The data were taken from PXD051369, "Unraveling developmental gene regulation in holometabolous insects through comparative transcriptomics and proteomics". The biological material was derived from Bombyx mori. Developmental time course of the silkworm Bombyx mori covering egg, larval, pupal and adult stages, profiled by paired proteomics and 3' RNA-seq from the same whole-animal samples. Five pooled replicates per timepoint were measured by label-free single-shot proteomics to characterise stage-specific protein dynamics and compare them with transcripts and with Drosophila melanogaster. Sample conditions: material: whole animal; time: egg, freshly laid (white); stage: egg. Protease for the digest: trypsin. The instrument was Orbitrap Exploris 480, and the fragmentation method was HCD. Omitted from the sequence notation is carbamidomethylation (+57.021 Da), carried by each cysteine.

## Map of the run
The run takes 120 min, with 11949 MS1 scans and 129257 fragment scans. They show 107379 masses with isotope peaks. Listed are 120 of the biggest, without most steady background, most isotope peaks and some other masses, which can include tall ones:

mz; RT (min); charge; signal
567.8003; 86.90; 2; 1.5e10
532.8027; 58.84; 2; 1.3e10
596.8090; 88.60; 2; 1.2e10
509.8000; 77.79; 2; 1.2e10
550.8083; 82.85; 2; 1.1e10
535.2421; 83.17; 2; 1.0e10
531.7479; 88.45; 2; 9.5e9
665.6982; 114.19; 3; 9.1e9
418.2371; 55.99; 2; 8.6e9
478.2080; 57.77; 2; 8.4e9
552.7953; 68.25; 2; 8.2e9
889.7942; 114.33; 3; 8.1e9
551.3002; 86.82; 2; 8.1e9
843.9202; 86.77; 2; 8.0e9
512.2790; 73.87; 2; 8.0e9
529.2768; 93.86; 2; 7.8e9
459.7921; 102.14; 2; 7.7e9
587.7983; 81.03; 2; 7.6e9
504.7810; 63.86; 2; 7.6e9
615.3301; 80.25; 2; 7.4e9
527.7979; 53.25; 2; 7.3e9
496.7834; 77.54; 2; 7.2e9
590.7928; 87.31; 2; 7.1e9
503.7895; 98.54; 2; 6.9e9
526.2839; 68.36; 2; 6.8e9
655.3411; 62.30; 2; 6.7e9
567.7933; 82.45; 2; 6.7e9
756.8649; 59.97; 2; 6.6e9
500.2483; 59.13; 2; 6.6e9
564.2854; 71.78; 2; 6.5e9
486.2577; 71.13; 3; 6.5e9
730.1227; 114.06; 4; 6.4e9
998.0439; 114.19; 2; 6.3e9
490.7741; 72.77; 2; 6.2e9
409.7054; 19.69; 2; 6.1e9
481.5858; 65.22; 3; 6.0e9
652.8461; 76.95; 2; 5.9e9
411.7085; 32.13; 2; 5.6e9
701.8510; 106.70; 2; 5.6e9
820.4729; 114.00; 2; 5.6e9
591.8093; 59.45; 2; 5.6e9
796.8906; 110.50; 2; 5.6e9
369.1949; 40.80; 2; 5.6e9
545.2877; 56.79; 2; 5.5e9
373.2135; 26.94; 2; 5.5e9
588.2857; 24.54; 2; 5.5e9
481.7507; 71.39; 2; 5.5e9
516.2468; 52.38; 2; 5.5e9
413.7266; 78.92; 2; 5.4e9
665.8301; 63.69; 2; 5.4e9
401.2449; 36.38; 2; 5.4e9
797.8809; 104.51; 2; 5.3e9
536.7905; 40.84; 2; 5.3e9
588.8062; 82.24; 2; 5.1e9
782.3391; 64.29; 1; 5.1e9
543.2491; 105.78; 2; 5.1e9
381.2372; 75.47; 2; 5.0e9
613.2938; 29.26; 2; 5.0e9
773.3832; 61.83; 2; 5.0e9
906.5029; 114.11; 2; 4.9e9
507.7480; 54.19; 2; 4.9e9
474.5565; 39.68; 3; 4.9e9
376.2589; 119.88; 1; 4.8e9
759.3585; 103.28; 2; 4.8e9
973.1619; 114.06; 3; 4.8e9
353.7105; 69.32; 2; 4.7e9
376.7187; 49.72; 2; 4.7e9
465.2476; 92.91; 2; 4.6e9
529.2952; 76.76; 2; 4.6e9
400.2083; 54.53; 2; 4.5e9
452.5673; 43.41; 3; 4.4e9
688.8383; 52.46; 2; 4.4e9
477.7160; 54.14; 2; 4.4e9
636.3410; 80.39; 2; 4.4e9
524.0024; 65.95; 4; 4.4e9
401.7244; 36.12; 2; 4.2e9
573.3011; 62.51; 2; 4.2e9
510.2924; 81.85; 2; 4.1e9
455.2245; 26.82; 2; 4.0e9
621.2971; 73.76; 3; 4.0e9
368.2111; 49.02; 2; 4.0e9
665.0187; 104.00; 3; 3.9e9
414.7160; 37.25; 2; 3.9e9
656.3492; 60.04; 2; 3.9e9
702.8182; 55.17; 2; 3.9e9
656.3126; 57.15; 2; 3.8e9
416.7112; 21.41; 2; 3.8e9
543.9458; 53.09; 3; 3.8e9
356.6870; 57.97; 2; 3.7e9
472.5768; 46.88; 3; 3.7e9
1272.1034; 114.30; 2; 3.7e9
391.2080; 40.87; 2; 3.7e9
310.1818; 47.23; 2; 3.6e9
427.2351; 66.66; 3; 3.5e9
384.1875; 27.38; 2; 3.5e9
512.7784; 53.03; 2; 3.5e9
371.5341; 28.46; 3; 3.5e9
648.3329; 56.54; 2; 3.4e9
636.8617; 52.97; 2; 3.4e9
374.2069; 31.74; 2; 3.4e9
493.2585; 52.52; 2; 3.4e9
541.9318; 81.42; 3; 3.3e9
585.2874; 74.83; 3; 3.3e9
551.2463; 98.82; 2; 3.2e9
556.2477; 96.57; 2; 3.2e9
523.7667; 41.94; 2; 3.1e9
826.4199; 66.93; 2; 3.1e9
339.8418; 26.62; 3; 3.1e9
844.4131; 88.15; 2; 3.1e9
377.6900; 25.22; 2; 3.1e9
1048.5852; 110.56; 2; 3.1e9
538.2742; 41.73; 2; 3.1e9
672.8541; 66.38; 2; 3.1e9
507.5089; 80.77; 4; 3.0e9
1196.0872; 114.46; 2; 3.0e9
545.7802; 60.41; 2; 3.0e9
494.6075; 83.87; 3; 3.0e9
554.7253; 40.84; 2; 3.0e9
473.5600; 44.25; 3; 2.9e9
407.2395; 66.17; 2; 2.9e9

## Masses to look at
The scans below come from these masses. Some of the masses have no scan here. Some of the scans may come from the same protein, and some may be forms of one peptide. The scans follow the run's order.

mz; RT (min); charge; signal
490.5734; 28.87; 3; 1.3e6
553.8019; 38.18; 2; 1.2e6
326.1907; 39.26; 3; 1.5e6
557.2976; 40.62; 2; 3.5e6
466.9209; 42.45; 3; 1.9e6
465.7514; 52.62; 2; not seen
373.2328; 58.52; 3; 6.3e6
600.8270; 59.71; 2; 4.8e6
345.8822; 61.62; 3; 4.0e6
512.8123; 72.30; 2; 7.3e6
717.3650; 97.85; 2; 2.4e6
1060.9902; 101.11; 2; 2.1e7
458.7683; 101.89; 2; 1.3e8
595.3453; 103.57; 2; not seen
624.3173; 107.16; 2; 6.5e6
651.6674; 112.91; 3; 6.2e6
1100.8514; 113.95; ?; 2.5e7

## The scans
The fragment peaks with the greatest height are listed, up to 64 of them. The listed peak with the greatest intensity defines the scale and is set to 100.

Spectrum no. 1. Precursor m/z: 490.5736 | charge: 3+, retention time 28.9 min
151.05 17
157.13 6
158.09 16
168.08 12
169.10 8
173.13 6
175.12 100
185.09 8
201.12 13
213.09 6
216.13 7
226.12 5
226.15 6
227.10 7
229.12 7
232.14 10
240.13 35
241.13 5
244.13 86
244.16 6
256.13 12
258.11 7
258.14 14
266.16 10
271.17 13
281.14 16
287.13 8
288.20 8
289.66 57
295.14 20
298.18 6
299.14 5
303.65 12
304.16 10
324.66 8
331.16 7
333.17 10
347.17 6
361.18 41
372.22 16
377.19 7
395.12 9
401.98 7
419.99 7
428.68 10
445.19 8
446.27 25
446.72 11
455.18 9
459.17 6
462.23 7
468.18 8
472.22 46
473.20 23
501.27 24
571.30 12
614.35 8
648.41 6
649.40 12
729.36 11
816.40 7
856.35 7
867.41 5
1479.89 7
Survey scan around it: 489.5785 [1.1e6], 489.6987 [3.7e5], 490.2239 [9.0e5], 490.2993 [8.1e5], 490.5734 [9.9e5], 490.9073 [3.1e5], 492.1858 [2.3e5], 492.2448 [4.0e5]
Sequences that fit:
1. HKEQMSDIEKPQ (very high)
Protein: ATP synthase F1 subunit epsilon (778527, A0FDQ6)
Fragment matches:
* 244.13 = y2+
* 372.22 = y3+
* 501.27 = y4+
* 614.35 = y5+
* 816.40 = y7+
* 266.16 = b2+
* 856.35 = b7+
* 428.68 = b7++
* 226.12 = y2-H2O+
* 227.10 = y2-NH3+
* 377.19 = b3-H2O+

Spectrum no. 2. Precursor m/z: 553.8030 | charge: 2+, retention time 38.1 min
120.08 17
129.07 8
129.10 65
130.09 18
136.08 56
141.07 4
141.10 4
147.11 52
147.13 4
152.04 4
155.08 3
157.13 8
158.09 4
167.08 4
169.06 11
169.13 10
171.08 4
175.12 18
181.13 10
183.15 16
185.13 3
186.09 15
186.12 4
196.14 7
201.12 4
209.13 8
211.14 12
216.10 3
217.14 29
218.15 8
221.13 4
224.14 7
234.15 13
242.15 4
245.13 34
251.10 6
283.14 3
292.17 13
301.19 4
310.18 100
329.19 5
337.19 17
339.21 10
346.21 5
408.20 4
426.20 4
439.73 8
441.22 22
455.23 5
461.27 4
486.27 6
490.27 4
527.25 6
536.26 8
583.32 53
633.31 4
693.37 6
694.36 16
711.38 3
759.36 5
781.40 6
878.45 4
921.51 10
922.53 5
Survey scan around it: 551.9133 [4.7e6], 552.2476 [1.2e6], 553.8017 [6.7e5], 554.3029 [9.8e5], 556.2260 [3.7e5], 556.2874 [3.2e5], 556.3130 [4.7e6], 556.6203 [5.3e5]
Sequences that fit:
1. GQPLQPPGGQK (high)
Protein: Multiprotein bridging factor 1 (692355, O17504)
Fragment matches:
* 147.11 = y1+
* 486.27 = y5+
* 583.32 = y6+
* 292.17 = y6++
* 711.38 = y7+
* 921.51 = y9+
* 461.27 = y9++
* 186.09 = b2+
* 283.14 = b3+
* 129.10 = y1-H2O+
* 130.09 = y1-NH3+
* 694.36 = y7-NH3+
* 169.06 = b2-NH3+
* 158.09 = a2+

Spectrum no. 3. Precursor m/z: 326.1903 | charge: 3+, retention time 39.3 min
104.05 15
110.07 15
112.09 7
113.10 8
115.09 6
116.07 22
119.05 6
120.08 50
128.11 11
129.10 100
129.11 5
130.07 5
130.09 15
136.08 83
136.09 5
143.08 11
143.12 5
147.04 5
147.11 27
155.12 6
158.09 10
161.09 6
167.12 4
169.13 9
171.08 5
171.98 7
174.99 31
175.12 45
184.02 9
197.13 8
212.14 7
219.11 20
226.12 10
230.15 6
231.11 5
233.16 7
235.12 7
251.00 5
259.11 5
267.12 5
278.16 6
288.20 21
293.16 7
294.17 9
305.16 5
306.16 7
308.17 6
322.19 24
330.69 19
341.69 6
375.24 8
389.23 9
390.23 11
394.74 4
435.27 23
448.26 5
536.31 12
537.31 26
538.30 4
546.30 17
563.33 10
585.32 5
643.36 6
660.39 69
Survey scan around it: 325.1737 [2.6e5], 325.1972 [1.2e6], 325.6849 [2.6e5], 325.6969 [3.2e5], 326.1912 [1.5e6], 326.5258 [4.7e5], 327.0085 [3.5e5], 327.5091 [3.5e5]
Sequences that fit:
1. STKPQIFR (very high)
Protein: Targeting protein for Xklp2 (A0A8R2AQ81)
Fragment matches:
* 175.12 = y1+
* 322.19 = y2+
* 435.27 = y3+
* 563.33 = y4+
* 660.39 = y5+
* 330.69 = y5++
* 394.74 = y6++
* 158.09 = y1-NH3+
* 305.16 = y2-NH3+
* 546.30 = y4-NH3+
* 643.36 = y5-NH3+
* 171.08 = b2-H2O+
* 161.09 = a2+
* 112.09 = imm(R-NH3)
* 120.08 = imm(F)
* 129.11 = imm(R)

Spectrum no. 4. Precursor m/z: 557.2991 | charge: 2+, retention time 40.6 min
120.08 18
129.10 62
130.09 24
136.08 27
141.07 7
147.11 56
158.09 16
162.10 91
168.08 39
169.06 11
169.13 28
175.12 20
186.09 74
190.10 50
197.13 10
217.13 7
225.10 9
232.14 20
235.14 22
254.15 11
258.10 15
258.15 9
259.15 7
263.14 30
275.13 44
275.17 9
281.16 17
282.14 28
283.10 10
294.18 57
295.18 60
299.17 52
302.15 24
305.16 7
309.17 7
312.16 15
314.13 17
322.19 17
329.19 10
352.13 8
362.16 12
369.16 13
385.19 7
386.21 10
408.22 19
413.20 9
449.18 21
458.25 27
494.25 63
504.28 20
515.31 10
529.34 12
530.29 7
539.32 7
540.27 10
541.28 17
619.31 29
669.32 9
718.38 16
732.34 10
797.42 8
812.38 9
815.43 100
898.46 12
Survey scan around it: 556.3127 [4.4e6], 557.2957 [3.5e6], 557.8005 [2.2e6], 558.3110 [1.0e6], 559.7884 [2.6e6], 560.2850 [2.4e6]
Sequences that fit:
1. QGIPVDTQQK (very high)
Protein: Multiprotein bridging factor 1 (692355, O17504)
Fragment matches:
* 147.11 = y1+
* 275.17 = y2+
* 504.28 = y4+
* 619.31 = y5+
* 718.38 = y6+
* 815.43 = y7+
* 408.22 = y7++
* 186.09 = b2+
* 299.17 = b3+
* 129.10 = y1-H2O+
* 130.09 = y1-NH3+
* 258.15 = y2-NH3+
* 386.21 = y3-NH3+
* 797.42 = y7-H2O+
* 168.08 = b2-H2O+
* 169.06 = b2-NH3+
* 281.16 = b3-H2O+
* 282.14 = b3-NH3+
* 158.09 = a2+
* 312.16 = int PVD
* 413.20 = int PVDT
* 669.32 = int PVDTQQ

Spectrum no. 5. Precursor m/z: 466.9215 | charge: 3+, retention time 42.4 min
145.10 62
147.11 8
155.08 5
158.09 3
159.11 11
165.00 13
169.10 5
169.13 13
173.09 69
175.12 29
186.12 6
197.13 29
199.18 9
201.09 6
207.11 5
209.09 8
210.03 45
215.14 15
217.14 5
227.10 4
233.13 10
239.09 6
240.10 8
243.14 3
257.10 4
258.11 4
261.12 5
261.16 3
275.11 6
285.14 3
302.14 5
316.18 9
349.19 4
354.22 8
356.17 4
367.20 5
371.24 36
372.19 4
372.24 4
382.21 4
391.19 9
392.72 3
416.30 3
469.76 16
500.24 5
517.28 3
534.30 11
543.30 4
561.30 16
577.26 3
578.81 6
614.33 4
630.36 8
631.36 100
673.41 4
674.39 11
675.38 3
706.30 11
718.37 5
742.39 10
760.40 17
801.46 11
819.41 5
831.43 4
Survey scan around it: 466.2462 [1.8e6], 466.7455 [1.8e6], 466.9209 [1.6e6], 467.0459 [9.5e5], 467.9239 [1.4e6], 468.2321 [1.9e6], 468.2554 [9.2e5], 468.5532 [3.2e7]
Sequences that fit:
1. EIAFHQEQIKR (high)
Protein: ATP synthase F1 subunit epsilon (778527, A0FDQ6)
Fragment matches:
* 175.12 = y1+
* 416.30 = y3+
* 673.41 = y5+
* 801.46 = y6+
* 469.76 = y7++
* 543.30 = y8++
* 578.81 = y9++
* 243.14 = b2+
* 158.09 = y1-NH3+
* 392.72 = y6-NH3++
* 215.14 = a2+

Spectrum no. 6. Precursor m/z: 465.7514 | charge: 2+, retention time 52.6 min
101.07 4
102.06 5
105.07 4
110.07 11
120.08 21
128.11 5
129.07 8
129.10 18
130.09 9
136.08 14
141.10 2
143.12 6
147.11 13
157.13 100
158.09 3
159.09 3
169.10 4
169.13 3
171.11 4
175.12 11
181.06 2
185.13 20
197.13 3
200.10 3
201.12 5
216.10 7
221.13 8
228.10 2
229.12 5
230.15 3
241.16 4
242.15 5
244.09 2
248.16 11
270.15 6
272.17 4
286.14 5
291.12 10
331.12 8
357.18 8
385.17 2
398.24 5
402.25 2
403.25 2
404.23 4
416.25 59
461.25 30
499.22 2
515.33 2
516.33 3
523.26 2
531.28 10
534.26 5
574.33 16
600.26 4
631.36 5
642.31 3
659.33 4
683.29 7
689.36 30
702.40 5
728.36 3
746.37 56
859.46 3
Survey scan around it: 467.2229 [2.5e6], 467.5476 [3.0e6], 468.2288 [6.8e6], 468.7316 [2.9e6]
Sequences that fit:
1. AGIDLGATGR (high)
Protein: RRM domain-containing protein (101739548, A0A8R1WLZ9)
Fragment matches:
* 175.12 = y1+
* 404.23 = y4+
* 461.25 = y5+
* 574.33 = y6+
* 689.36 = y7+
* 859.46 = y9+
* 129.07 = b2+
* 242.15 = b3+
* 357.18 = b4+
* 158.09 = y1-NH3+
* 101.07 = a2+

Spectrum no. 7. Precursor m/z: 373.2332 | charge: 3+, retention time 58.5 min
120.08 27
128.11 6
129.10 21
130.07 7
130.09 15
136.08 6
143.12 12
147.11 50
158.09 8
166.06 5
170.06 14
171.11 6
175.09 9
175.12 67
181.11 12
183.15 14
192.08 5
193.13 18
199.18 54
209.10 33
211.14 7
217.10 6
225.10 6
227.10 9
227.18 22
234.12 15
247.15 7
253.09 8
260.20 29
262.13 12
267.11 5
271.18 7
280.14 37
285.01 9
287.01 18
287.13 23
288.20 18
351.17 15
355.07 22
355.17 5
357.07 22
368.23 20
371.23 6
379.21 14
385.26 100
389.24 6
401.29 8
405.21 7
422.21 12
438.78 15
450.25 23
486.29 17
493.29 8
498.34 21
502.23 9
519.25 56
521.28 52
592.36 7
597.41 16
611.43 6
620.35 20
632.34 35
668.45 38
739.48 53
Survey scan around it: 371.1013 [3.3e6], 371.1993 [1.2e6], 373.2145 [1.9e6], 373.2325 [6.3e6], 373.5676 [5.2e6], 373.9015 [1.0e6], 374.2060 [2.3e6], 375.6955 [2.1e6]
Sequences that fit:
1. VAAHAAVLPLR (very high)
Protein: Uncharacterized protein (101747151, A0A8R2AVC6)
Fragment matches:
* 175.12 = y1+
* 288.20 = y2+
* 385.26 = y3+
* 193.13 = y3++
* 498.34 = y4+
* 597.41 = y5+
* 668.45 = y6+
* 739.48 = y7+
* 438.78 = y8++
* 171.11 = b2+
* 379.21 = b4+
* 450.25 = b5+
* 521.28 = b6+
* 620.35 = b7+
* 158.09 = y1-NH3+
* 271.18 = y2-NH3+
* 368.23 = y3-NH3+
* 143.12 = a2+
* 493.29 = a6+
* 592.36 = a7+
* 181.11 = int AH-CO
* 183.15 = int LP-CO
* 209.10 = int AH
* 211.14 = int LP
* 280.14 = int AAH

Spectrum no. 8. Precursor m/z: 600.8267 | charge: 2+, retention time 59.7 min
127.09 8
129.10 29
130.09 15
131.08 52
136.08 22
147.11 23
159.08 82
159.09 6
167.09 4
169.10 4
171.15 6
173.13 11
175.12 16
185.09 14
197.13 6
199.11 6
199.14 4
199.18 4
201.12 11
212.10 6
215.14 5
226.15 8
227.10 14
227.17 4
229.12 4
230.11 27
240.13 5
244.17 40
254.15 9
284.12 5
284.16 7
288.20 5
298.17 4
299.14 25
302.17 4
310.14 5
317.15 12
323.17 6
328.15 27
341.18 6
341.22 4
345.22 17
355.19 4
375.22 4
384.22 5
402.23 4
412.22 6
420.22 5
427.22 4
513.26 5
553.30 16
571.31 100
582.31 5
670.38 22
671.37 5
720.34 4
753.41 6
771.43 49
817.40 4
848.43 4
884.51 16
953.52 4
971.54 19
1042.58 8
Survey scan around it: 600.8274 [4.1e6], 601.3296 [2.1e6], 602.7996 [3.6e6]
Sequences that fit:
1. SAASLTVPETPK (very high)
Protein: Targeting protein for Xklp2 (A0A8R2AQ81)
Fragment matches:
* 147.11 = y1+
* 244.17 = y2+
* 345.22 = y3+
* 571.31 = y5+
* 670.38 = y6+
* 771.43 = y7+
* 884.51 = y8+
* 971.54 = y9+
* 1042.58 = y10+
* 159.08 = b2+
* 230.11 = b3+
* 317.15 = b4+
* 129.10 = y1-H2O+
* 130.09 = y1-NH3+
* 226.15 = y2-H2O+
* 553.30 = y5-H2O+
* 753.41 = y7-H2O+
* 212.10 = b3-H2O+
* 299.14 = b4-H2O+
* 412.22 = b5-H2O+
* 513.26 = b6-H2O+
* 131.08 = a2+
* 173.13 = int SL-CO
* 197.13 = int VP
* 199.11 = int TP
* 201.12 = int SL
* 215.14 = int LT
* 227.10 = int PE
* 284.16 = int SLT-H2O
* 302.17 = int SLT
* 310.14 = int PET-H2O
* 328.15 = int PET

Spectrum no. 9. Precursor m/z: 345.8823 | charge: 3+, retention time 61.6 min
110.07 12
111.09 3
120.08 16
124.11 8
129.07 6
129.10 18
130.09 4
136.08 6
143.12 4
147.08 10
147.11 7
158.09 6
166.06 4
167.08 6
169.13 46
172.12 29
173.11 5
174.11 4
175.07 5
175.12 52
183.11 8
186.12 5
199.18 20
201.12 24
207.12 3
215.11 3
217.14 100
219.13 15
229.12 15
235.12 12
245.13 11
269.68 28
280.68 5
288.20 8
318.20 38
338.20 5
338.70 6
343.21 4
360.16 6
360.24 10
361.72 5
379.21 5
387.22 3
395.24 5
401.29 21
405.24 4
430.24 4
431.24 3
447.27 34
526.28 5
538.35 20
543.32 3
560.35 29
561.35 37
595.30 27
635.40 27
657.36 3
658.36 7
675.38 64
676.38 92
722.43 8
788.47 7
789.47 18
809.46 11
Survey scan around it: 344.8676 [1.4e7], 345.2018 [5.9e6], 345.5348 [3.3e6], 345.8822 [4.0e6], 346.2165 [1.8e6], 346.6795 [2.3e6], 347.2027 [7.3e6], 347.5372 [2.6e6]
Sequences that fit:
1. LLSSPHLLR (very high)
Protein: SEC7 domain-containing protein (A0A8R2LYC2)
Fragment matches:
* 175.12 = y1+
* 288.20 = y2+
* 401.29 = y3+
* 538.35 = y4+
* 269.68 = y4++
* 635.40 = y5+
* 318.20 = y5++
* 722.43 = y6+
* 361.72 = y6++
* 809.46 = y7+
* 405.24 = y7++
* 158.09 = y1-NH3+
* 199.18 = a2+
* 110.07 = imm(H)
Likely also present: IMIDLSGKR/3 at m/z 344.87, with b2+ 245.13, y3+ 360.24, y4+ 447.27, y5+ 560.35, y6+ 675.38, y7+ 788.47

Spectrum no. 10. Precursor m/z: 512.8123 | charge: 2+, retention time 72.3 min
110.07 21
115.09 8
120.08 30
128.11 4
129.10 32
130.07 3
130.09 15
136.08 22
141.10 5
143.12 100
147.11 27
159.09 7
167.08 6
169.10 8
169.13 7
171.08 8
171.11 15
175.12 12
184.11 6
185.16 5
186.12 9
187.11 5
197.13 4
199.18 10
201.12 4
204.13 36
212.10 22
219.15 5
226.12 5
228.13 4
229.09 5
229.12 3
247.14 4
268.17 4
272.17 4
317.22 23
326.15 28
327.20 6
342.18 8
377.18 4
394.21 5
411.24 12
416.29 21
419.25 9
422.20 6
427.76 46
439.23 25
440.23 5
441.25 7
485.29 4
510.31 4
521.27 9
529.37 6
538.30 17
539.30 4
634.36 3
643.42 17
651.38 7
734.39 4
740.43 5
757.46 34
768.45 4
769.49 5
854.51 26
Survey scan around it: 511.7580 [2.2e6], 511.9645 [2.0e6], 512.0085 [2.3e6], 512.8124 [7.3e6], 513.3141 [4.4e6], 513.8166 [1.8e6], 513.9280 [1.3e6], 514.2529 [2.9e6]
Sequences that fit:
1. GIPNNIVLGK (very high)
Protein: Multiprotein bridging factor 1 (692355, O17504)
Fragment matches:
* 147.11 = y1+
* 204.13 = y2+
* 317.22 = y3+
* 416.29 = y4+
* 529.37 = y5+
* 643.42 = y6+
* 757.46 = y7+
* 854.51 = y8+
* 427.76 = y8++
* 171.11 = b2+
* 268.17 = b3+
* 129.10 = y1-H2O+
* 130.09 = y1-NH3+
* 186.12 = y2-H2O+
* 187.11 = y2-NH3+
* 740.43 = y7-NH3+
* 419.25 = y8-NH3++
* 143.12 = a2+
* 184.11 = int PN-CO
* 212.10 = int PN
* 228.13 = int NI
* 229.09 = int NN
* 326.15 = int PNN
* 327.20 = int NIV
* 342.18 = int NNI
* 439.23 = int IPNN
* 441.25 = int NNIV
* 538.30 = int PNNIV
* 651.38 = int PNNIVL

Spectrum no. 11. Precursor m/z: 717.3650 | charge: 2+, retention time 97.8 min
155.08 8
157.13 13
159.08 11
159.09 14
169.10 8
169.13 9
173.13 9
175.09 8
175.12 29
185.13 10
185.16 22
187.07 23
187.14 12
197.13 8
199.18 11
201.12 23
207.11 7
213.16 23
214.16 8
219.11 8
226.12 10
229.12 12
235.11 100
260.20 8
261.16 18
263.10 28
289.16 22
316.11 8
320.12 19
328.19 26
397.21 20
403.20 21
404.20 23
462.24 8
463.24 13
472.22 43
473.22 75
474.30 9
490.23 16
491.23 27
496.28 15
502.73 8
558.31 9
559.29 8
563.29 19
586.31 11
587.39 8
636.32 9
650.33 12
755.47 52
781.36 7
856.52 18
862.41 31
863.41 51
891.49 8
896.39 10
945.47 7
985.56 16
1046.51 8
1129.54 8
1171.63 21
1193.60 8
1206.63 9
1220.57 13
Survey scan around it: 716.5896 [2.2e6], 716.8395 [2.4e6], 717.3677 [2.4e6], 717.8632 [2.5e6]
Sequences that fit:
1. DFGEETPALDVLK (very high)
Protein: 40S ribosomal protein S12 (RpS12, Q5UAN1)
Fragment matches:
* 260.20 = y2+
* 474.30 = y4+
* 755.47 = y7+
* 856.52 = y8+
* 985.56 = y9+
* 1171.63 = y11+
* 586.31 = y11++
* 263.10 = b2+
* 320.12 = b3+
* 235.11 = a2+
* 316.11 = int GEE
* 328.19 = int LDV
* 397.21 = int PALD
* 496.28 = int PALDV

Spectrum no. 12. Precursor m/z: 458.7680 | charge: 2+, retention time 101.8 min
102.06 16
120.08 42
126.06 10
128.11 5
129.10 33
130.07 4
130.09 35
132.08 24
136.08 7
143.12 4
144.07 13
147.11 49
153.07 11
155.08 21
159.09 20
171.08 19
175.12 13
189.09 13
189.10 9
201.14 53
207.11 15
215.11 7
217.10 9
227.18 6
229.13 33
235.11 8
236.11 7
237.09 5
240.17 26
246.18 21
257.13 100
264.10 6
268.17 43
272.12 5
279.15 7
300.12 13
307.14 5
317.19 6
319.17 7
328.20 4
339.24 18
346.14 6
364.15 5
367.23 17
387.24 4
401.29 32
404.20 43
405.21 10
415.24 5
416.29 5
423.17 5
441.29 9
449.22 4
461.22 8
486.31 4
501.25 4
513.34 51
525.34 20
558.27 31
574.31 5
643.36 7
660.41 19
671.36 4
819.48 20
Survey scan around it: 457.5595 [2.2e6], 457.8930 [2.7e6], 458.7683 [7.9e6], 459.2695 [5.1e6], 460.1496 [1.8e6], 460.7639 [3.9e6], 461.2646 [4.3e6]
Sequences that fit:
1. MINAAGIVK (very low)
2. SYIHGLVK (very low)
The fragments do not clearly separate these candidates.
Protein: Major facilitator superfamily (MFS) profile domain-containing protein (A0A8R2R6B4), if the peptide is right
Fragment matches for the first candidate:
* 147.11 = y1+
* 246.18 = y2+
* 416.29 = y4+
* 501.25 = b5+
* 558.27 = b6+
* 671.36 = b7+
* 129.10 = y1-H2O+
* 130.09 = y1-NH3+
* 643.36 = a7+

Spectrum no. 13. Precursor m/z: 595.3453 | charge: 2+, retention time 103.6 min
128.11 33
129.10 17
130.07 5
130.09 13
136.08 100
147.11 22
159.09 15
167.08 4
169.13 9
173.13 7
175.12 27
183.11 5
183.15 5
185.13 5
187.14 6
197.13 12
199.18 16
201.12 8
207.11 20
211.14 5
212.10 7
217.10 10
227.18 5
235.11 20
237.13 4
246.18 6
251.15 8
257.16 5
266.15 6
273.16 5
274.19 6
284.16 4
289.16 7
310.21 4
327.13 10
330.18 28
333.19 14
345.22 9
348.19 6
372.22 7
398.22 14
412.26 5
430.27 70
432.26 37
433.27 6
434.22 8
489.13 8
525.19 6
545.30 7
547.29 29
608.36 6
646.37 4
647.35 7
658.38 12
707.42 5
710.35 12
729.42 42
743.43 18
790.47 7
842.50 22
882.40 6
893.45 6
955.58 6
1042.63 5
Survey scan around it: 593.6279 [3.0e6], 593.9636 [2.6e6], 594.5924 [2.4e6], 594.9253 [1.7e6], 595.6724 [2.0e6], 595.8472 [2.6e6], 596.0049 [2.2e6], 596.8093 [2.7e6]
Sequences that fit:
1. FSLIALDPSVK (very high)
Protein: SEC7 domain-containing protein (A0A8R2LYC2)
Fragment matches:
* 147.11 = y1+
* 246.18 = y2+
* 430.27 = y4+
* 658.38 = y6+
* 729.42 = y7+
* 842.50 = y8+
* 955.58 = y9+
* 1042.63 = y10+
* 235.11 = b2+
* 348.19 = b3+
* 129.10 = y1-H2O+
* 130.09 = y1-NH3+
* 412.26 = y4-H2O+
* 217.10 = b2-H2O+
* 330.18 = b3-H2O+
* 207.11 = a2+
* 266.15 = int PSV-H2O
* 284.16 = int PSV

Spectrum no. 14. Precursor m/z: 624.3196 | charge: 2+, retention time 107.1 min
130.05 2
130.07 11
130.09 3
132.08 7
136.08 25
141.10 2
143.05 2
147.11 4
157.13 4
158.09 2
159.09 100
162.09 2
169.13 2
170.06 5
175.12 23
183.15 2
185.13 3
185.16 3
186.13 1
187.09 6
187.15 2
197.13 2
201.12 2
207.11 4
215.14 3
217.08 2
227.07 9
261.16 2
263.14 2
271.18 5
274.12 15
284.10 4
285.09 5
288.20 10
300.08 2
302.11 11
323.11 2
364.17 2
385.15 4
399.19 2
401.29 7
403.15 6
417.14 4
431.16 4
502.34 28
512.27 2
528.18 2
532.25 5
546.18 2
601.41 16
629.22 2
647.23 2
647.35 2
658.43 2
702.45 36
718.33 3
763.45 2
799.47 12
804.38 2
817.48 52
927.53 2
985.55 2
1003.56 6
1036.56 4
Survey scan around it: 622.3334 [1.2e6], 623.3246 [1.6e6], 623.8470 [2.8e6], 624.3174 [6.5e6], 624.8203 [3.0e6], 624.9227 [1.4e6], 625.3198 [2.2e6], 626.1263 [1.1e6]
Sequences that fit:
1. [+42.0106]-SDWDTVTILR (very high)
Protein: Multiprotein bridging factor 1 (692355, O17504)
Fragment matches:
* 175.12 = y1+
* 288.20 = y2+
* 401.29 = y3+
* 502.34 = y4+
* 601.41 = y5+
* 702.45 = y6+
* 817.48 = y7+
* 1003.56 = y8+
* 130.05 = b1+
* 431.16 = b3+
* 546.18 = b4+
* 647.23 = b5+
* 158.09 = y1-NH3+
* 271.18 = y2-NH3+
* 799.47 = y7-H2O+
* 985.55 = y8-H2O+
* 227.07 = b2-H2O+
* 528.18 = b4-H2O+
* 629.22 = b5-H2O+
* 217.08 = a2+
* 187.15 = int TI-CO
* 197.13 = int TI-H2O
* 201.12 = int TV
* 215.14 = int TI
* 274.12 = int DW-CO
* 302.11 = int DW
* 417.14 = int DWD
* 159.09 = imm(W)

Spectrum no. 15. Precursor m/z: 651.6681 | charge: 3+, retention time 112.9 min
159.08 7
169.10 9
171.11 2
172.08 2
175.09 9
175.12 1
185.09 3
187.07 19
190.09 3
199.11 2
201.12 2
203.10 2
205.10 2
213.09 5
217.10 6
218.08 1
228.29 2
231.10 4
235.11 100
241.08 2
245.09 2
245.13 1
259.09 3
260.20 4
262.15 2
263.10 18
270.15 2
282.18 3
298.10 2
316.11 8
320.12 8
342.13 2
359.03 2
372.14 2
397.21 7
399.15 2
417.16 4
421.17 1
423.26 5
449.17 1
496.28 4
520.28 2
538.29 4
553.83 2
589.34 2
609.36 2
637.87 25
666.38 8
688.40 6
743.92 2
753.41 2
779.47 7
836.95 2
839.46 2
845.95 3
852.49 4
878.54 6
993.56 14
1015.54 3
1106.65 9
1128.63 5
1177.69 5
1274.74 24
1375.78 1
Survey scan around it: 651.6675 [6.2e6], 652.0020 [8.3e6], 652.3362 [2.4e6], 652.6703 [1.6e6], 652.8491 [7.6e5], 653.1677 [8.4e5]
Compared with scan 11, this peptide measures about 519.27 Da heavier. The peaks in common include that scan's b2+, b3+ and y2+. Moved by the same mass, divided by the ion's charge: scan 11's y4+ to 993.56 (y8+ here), y7+ to 1274.74 (y11+ here), y8+ to 1375.78 (y12+ here), y11++ to 845.95 (y15++ here).
Sequences that fit:
1. DFGEETPALDVLKDYLK (very high)
Protein: 40S ribosomal protein S12 (RpS12, Q5UAN1)
Fragment matches:
* 260.20 = y2+
* 423.26 = y3+
* 538.29 = y4+
* 666.38 = y5+
* 779.47 = y6+
* 878.54 = y7+
* 993.56 = y8+
* 1106.65 = y9+
* 553.83 = y9++
* 1177.69 = y10+
* 589.34 = y10++
* 1274.74 = y11+
* 637.87 = y11++
* 1375.78 = y12+
* 688.40 = y12++
* 845.95 = y15++
* 263.10 = b2+
* 320.12 = b3+
* 449.17 = b4+
* 520.28 = y4-H2O+
* 743.92 = y13-H2O++
* 836.95 = y15-H2O++
* 245.09 = b2-H2O+
* 235.11 = a2+
* 421.17 = a4+
* 159.08 = int GE-CO
* 169.10 = int PA
* 171.11 = int TP-CO
* 187.07 = int GE
* 199.11 = int TP
* 203.10 = int ET-CO
* 205.10 = int FG
* 213.09 = int ET-H2O
* 231.10 = int ET
* 241.08 = int EE-H2O
* 259.09 = int EE
* 270.15 = int TPA
* 282.18 = int PAL
* 298.10 = int GEE-H2O
* 316.11 = int GEE
* 397.21 = int PALD
* 417.16 = int GEET
* 609.36 = int PALDVL

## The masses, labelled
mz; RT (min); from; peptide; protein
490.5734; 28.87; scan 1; HKEQMSDIEKPQ; ATP synthase F1 subunit epsilon (A0FDQ6)
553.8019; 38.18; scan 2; GQPLQPPGGQK; Multiprotein bridging factor 1 (O17504)
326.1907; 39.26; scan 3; STKPQIFR; Targeting protein for Xklp2 (A0A8R2AQ81)
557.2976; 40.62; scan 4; QGIPVDTQQK; Multiprotein bridging factor 1 (O17504)
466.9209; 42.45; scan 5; EIAFHQEQIKR; ATP synthase F1 subunit epsilon (A0FDQ6)
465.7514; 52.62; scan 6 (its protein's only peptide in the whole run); AGIDLGATGR; RRM domain-containing protein (A0A8R1WLZ9) (rests on one peptide)
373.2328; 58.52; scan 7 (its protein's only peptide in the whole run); VAAHAAVLPLR; Uncharacterized protein (A0A8R2AVC6) (rests on one peptide)
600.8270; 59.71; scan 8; SAASLTVPETPK; Targeting protein for Xklp2 (A0A8R2AQ81)
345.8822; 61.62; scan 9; LLSSPHLLR; SEC7 domain-containing protein (A0A8R2LYC2)
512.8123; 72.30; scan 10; GIPNNIVLGK; Multiprotein bridging factor 1 (O17504)
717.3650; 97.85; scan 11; DFGEETPALDVLK; RpS12
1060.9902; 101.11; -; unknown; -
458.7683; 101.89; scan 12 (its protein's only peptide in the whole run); MINAAGIVK (only a guess); Major facilitator superfamily (MFS) profile domain-containing protein (A0A8R2R6B4), if the peptide is right (rests on one peptide)
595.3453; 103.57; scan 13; FSLIALDPSVK; SEC7 domain-containing protein (A0A8R2LYC2)
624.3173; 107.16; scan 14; [+42.0106]-SDWDTVTILR; Multiprotein bridging factor 1 (O17504)
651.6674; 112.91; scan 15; DFGEETPALDVLKDYLK; RpS12
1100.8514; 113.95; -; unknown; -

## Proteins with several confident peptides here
- Scans 1 and 5: 2 peptides of ATP synthase F1 subunit epsilon (778527, A0FDQ6). These scans cover residues 76-86 and 94-105 of its 105 residues.
- Scans 2, 4, 10 and 14: 4 peptides of Multiprotein bridging factor 1 (692355, O17504). These scans cover residues 2-11, 32-41, 112-121 and 136-146 of its 146 residues.
- Scans 3 and 8: 2 peptides of Targeting protein for Xklp2 (A0A8R2AQ81). These scans cover residues 117-124 and 449-460 of its 468 residues.
- Scans 9 and 13: 2 peptides of SEC7 domain-containing protein (A0A8R2LYC2). These scans cover residues 1003-1013 and 1544-1552 of its 1711 residues.
- Scans 11 and 15: 2 peptides of 40S ribosomal protein S12 (RpS12, Q5UAN1). These scans cover residues 120-136 of its 139 residues.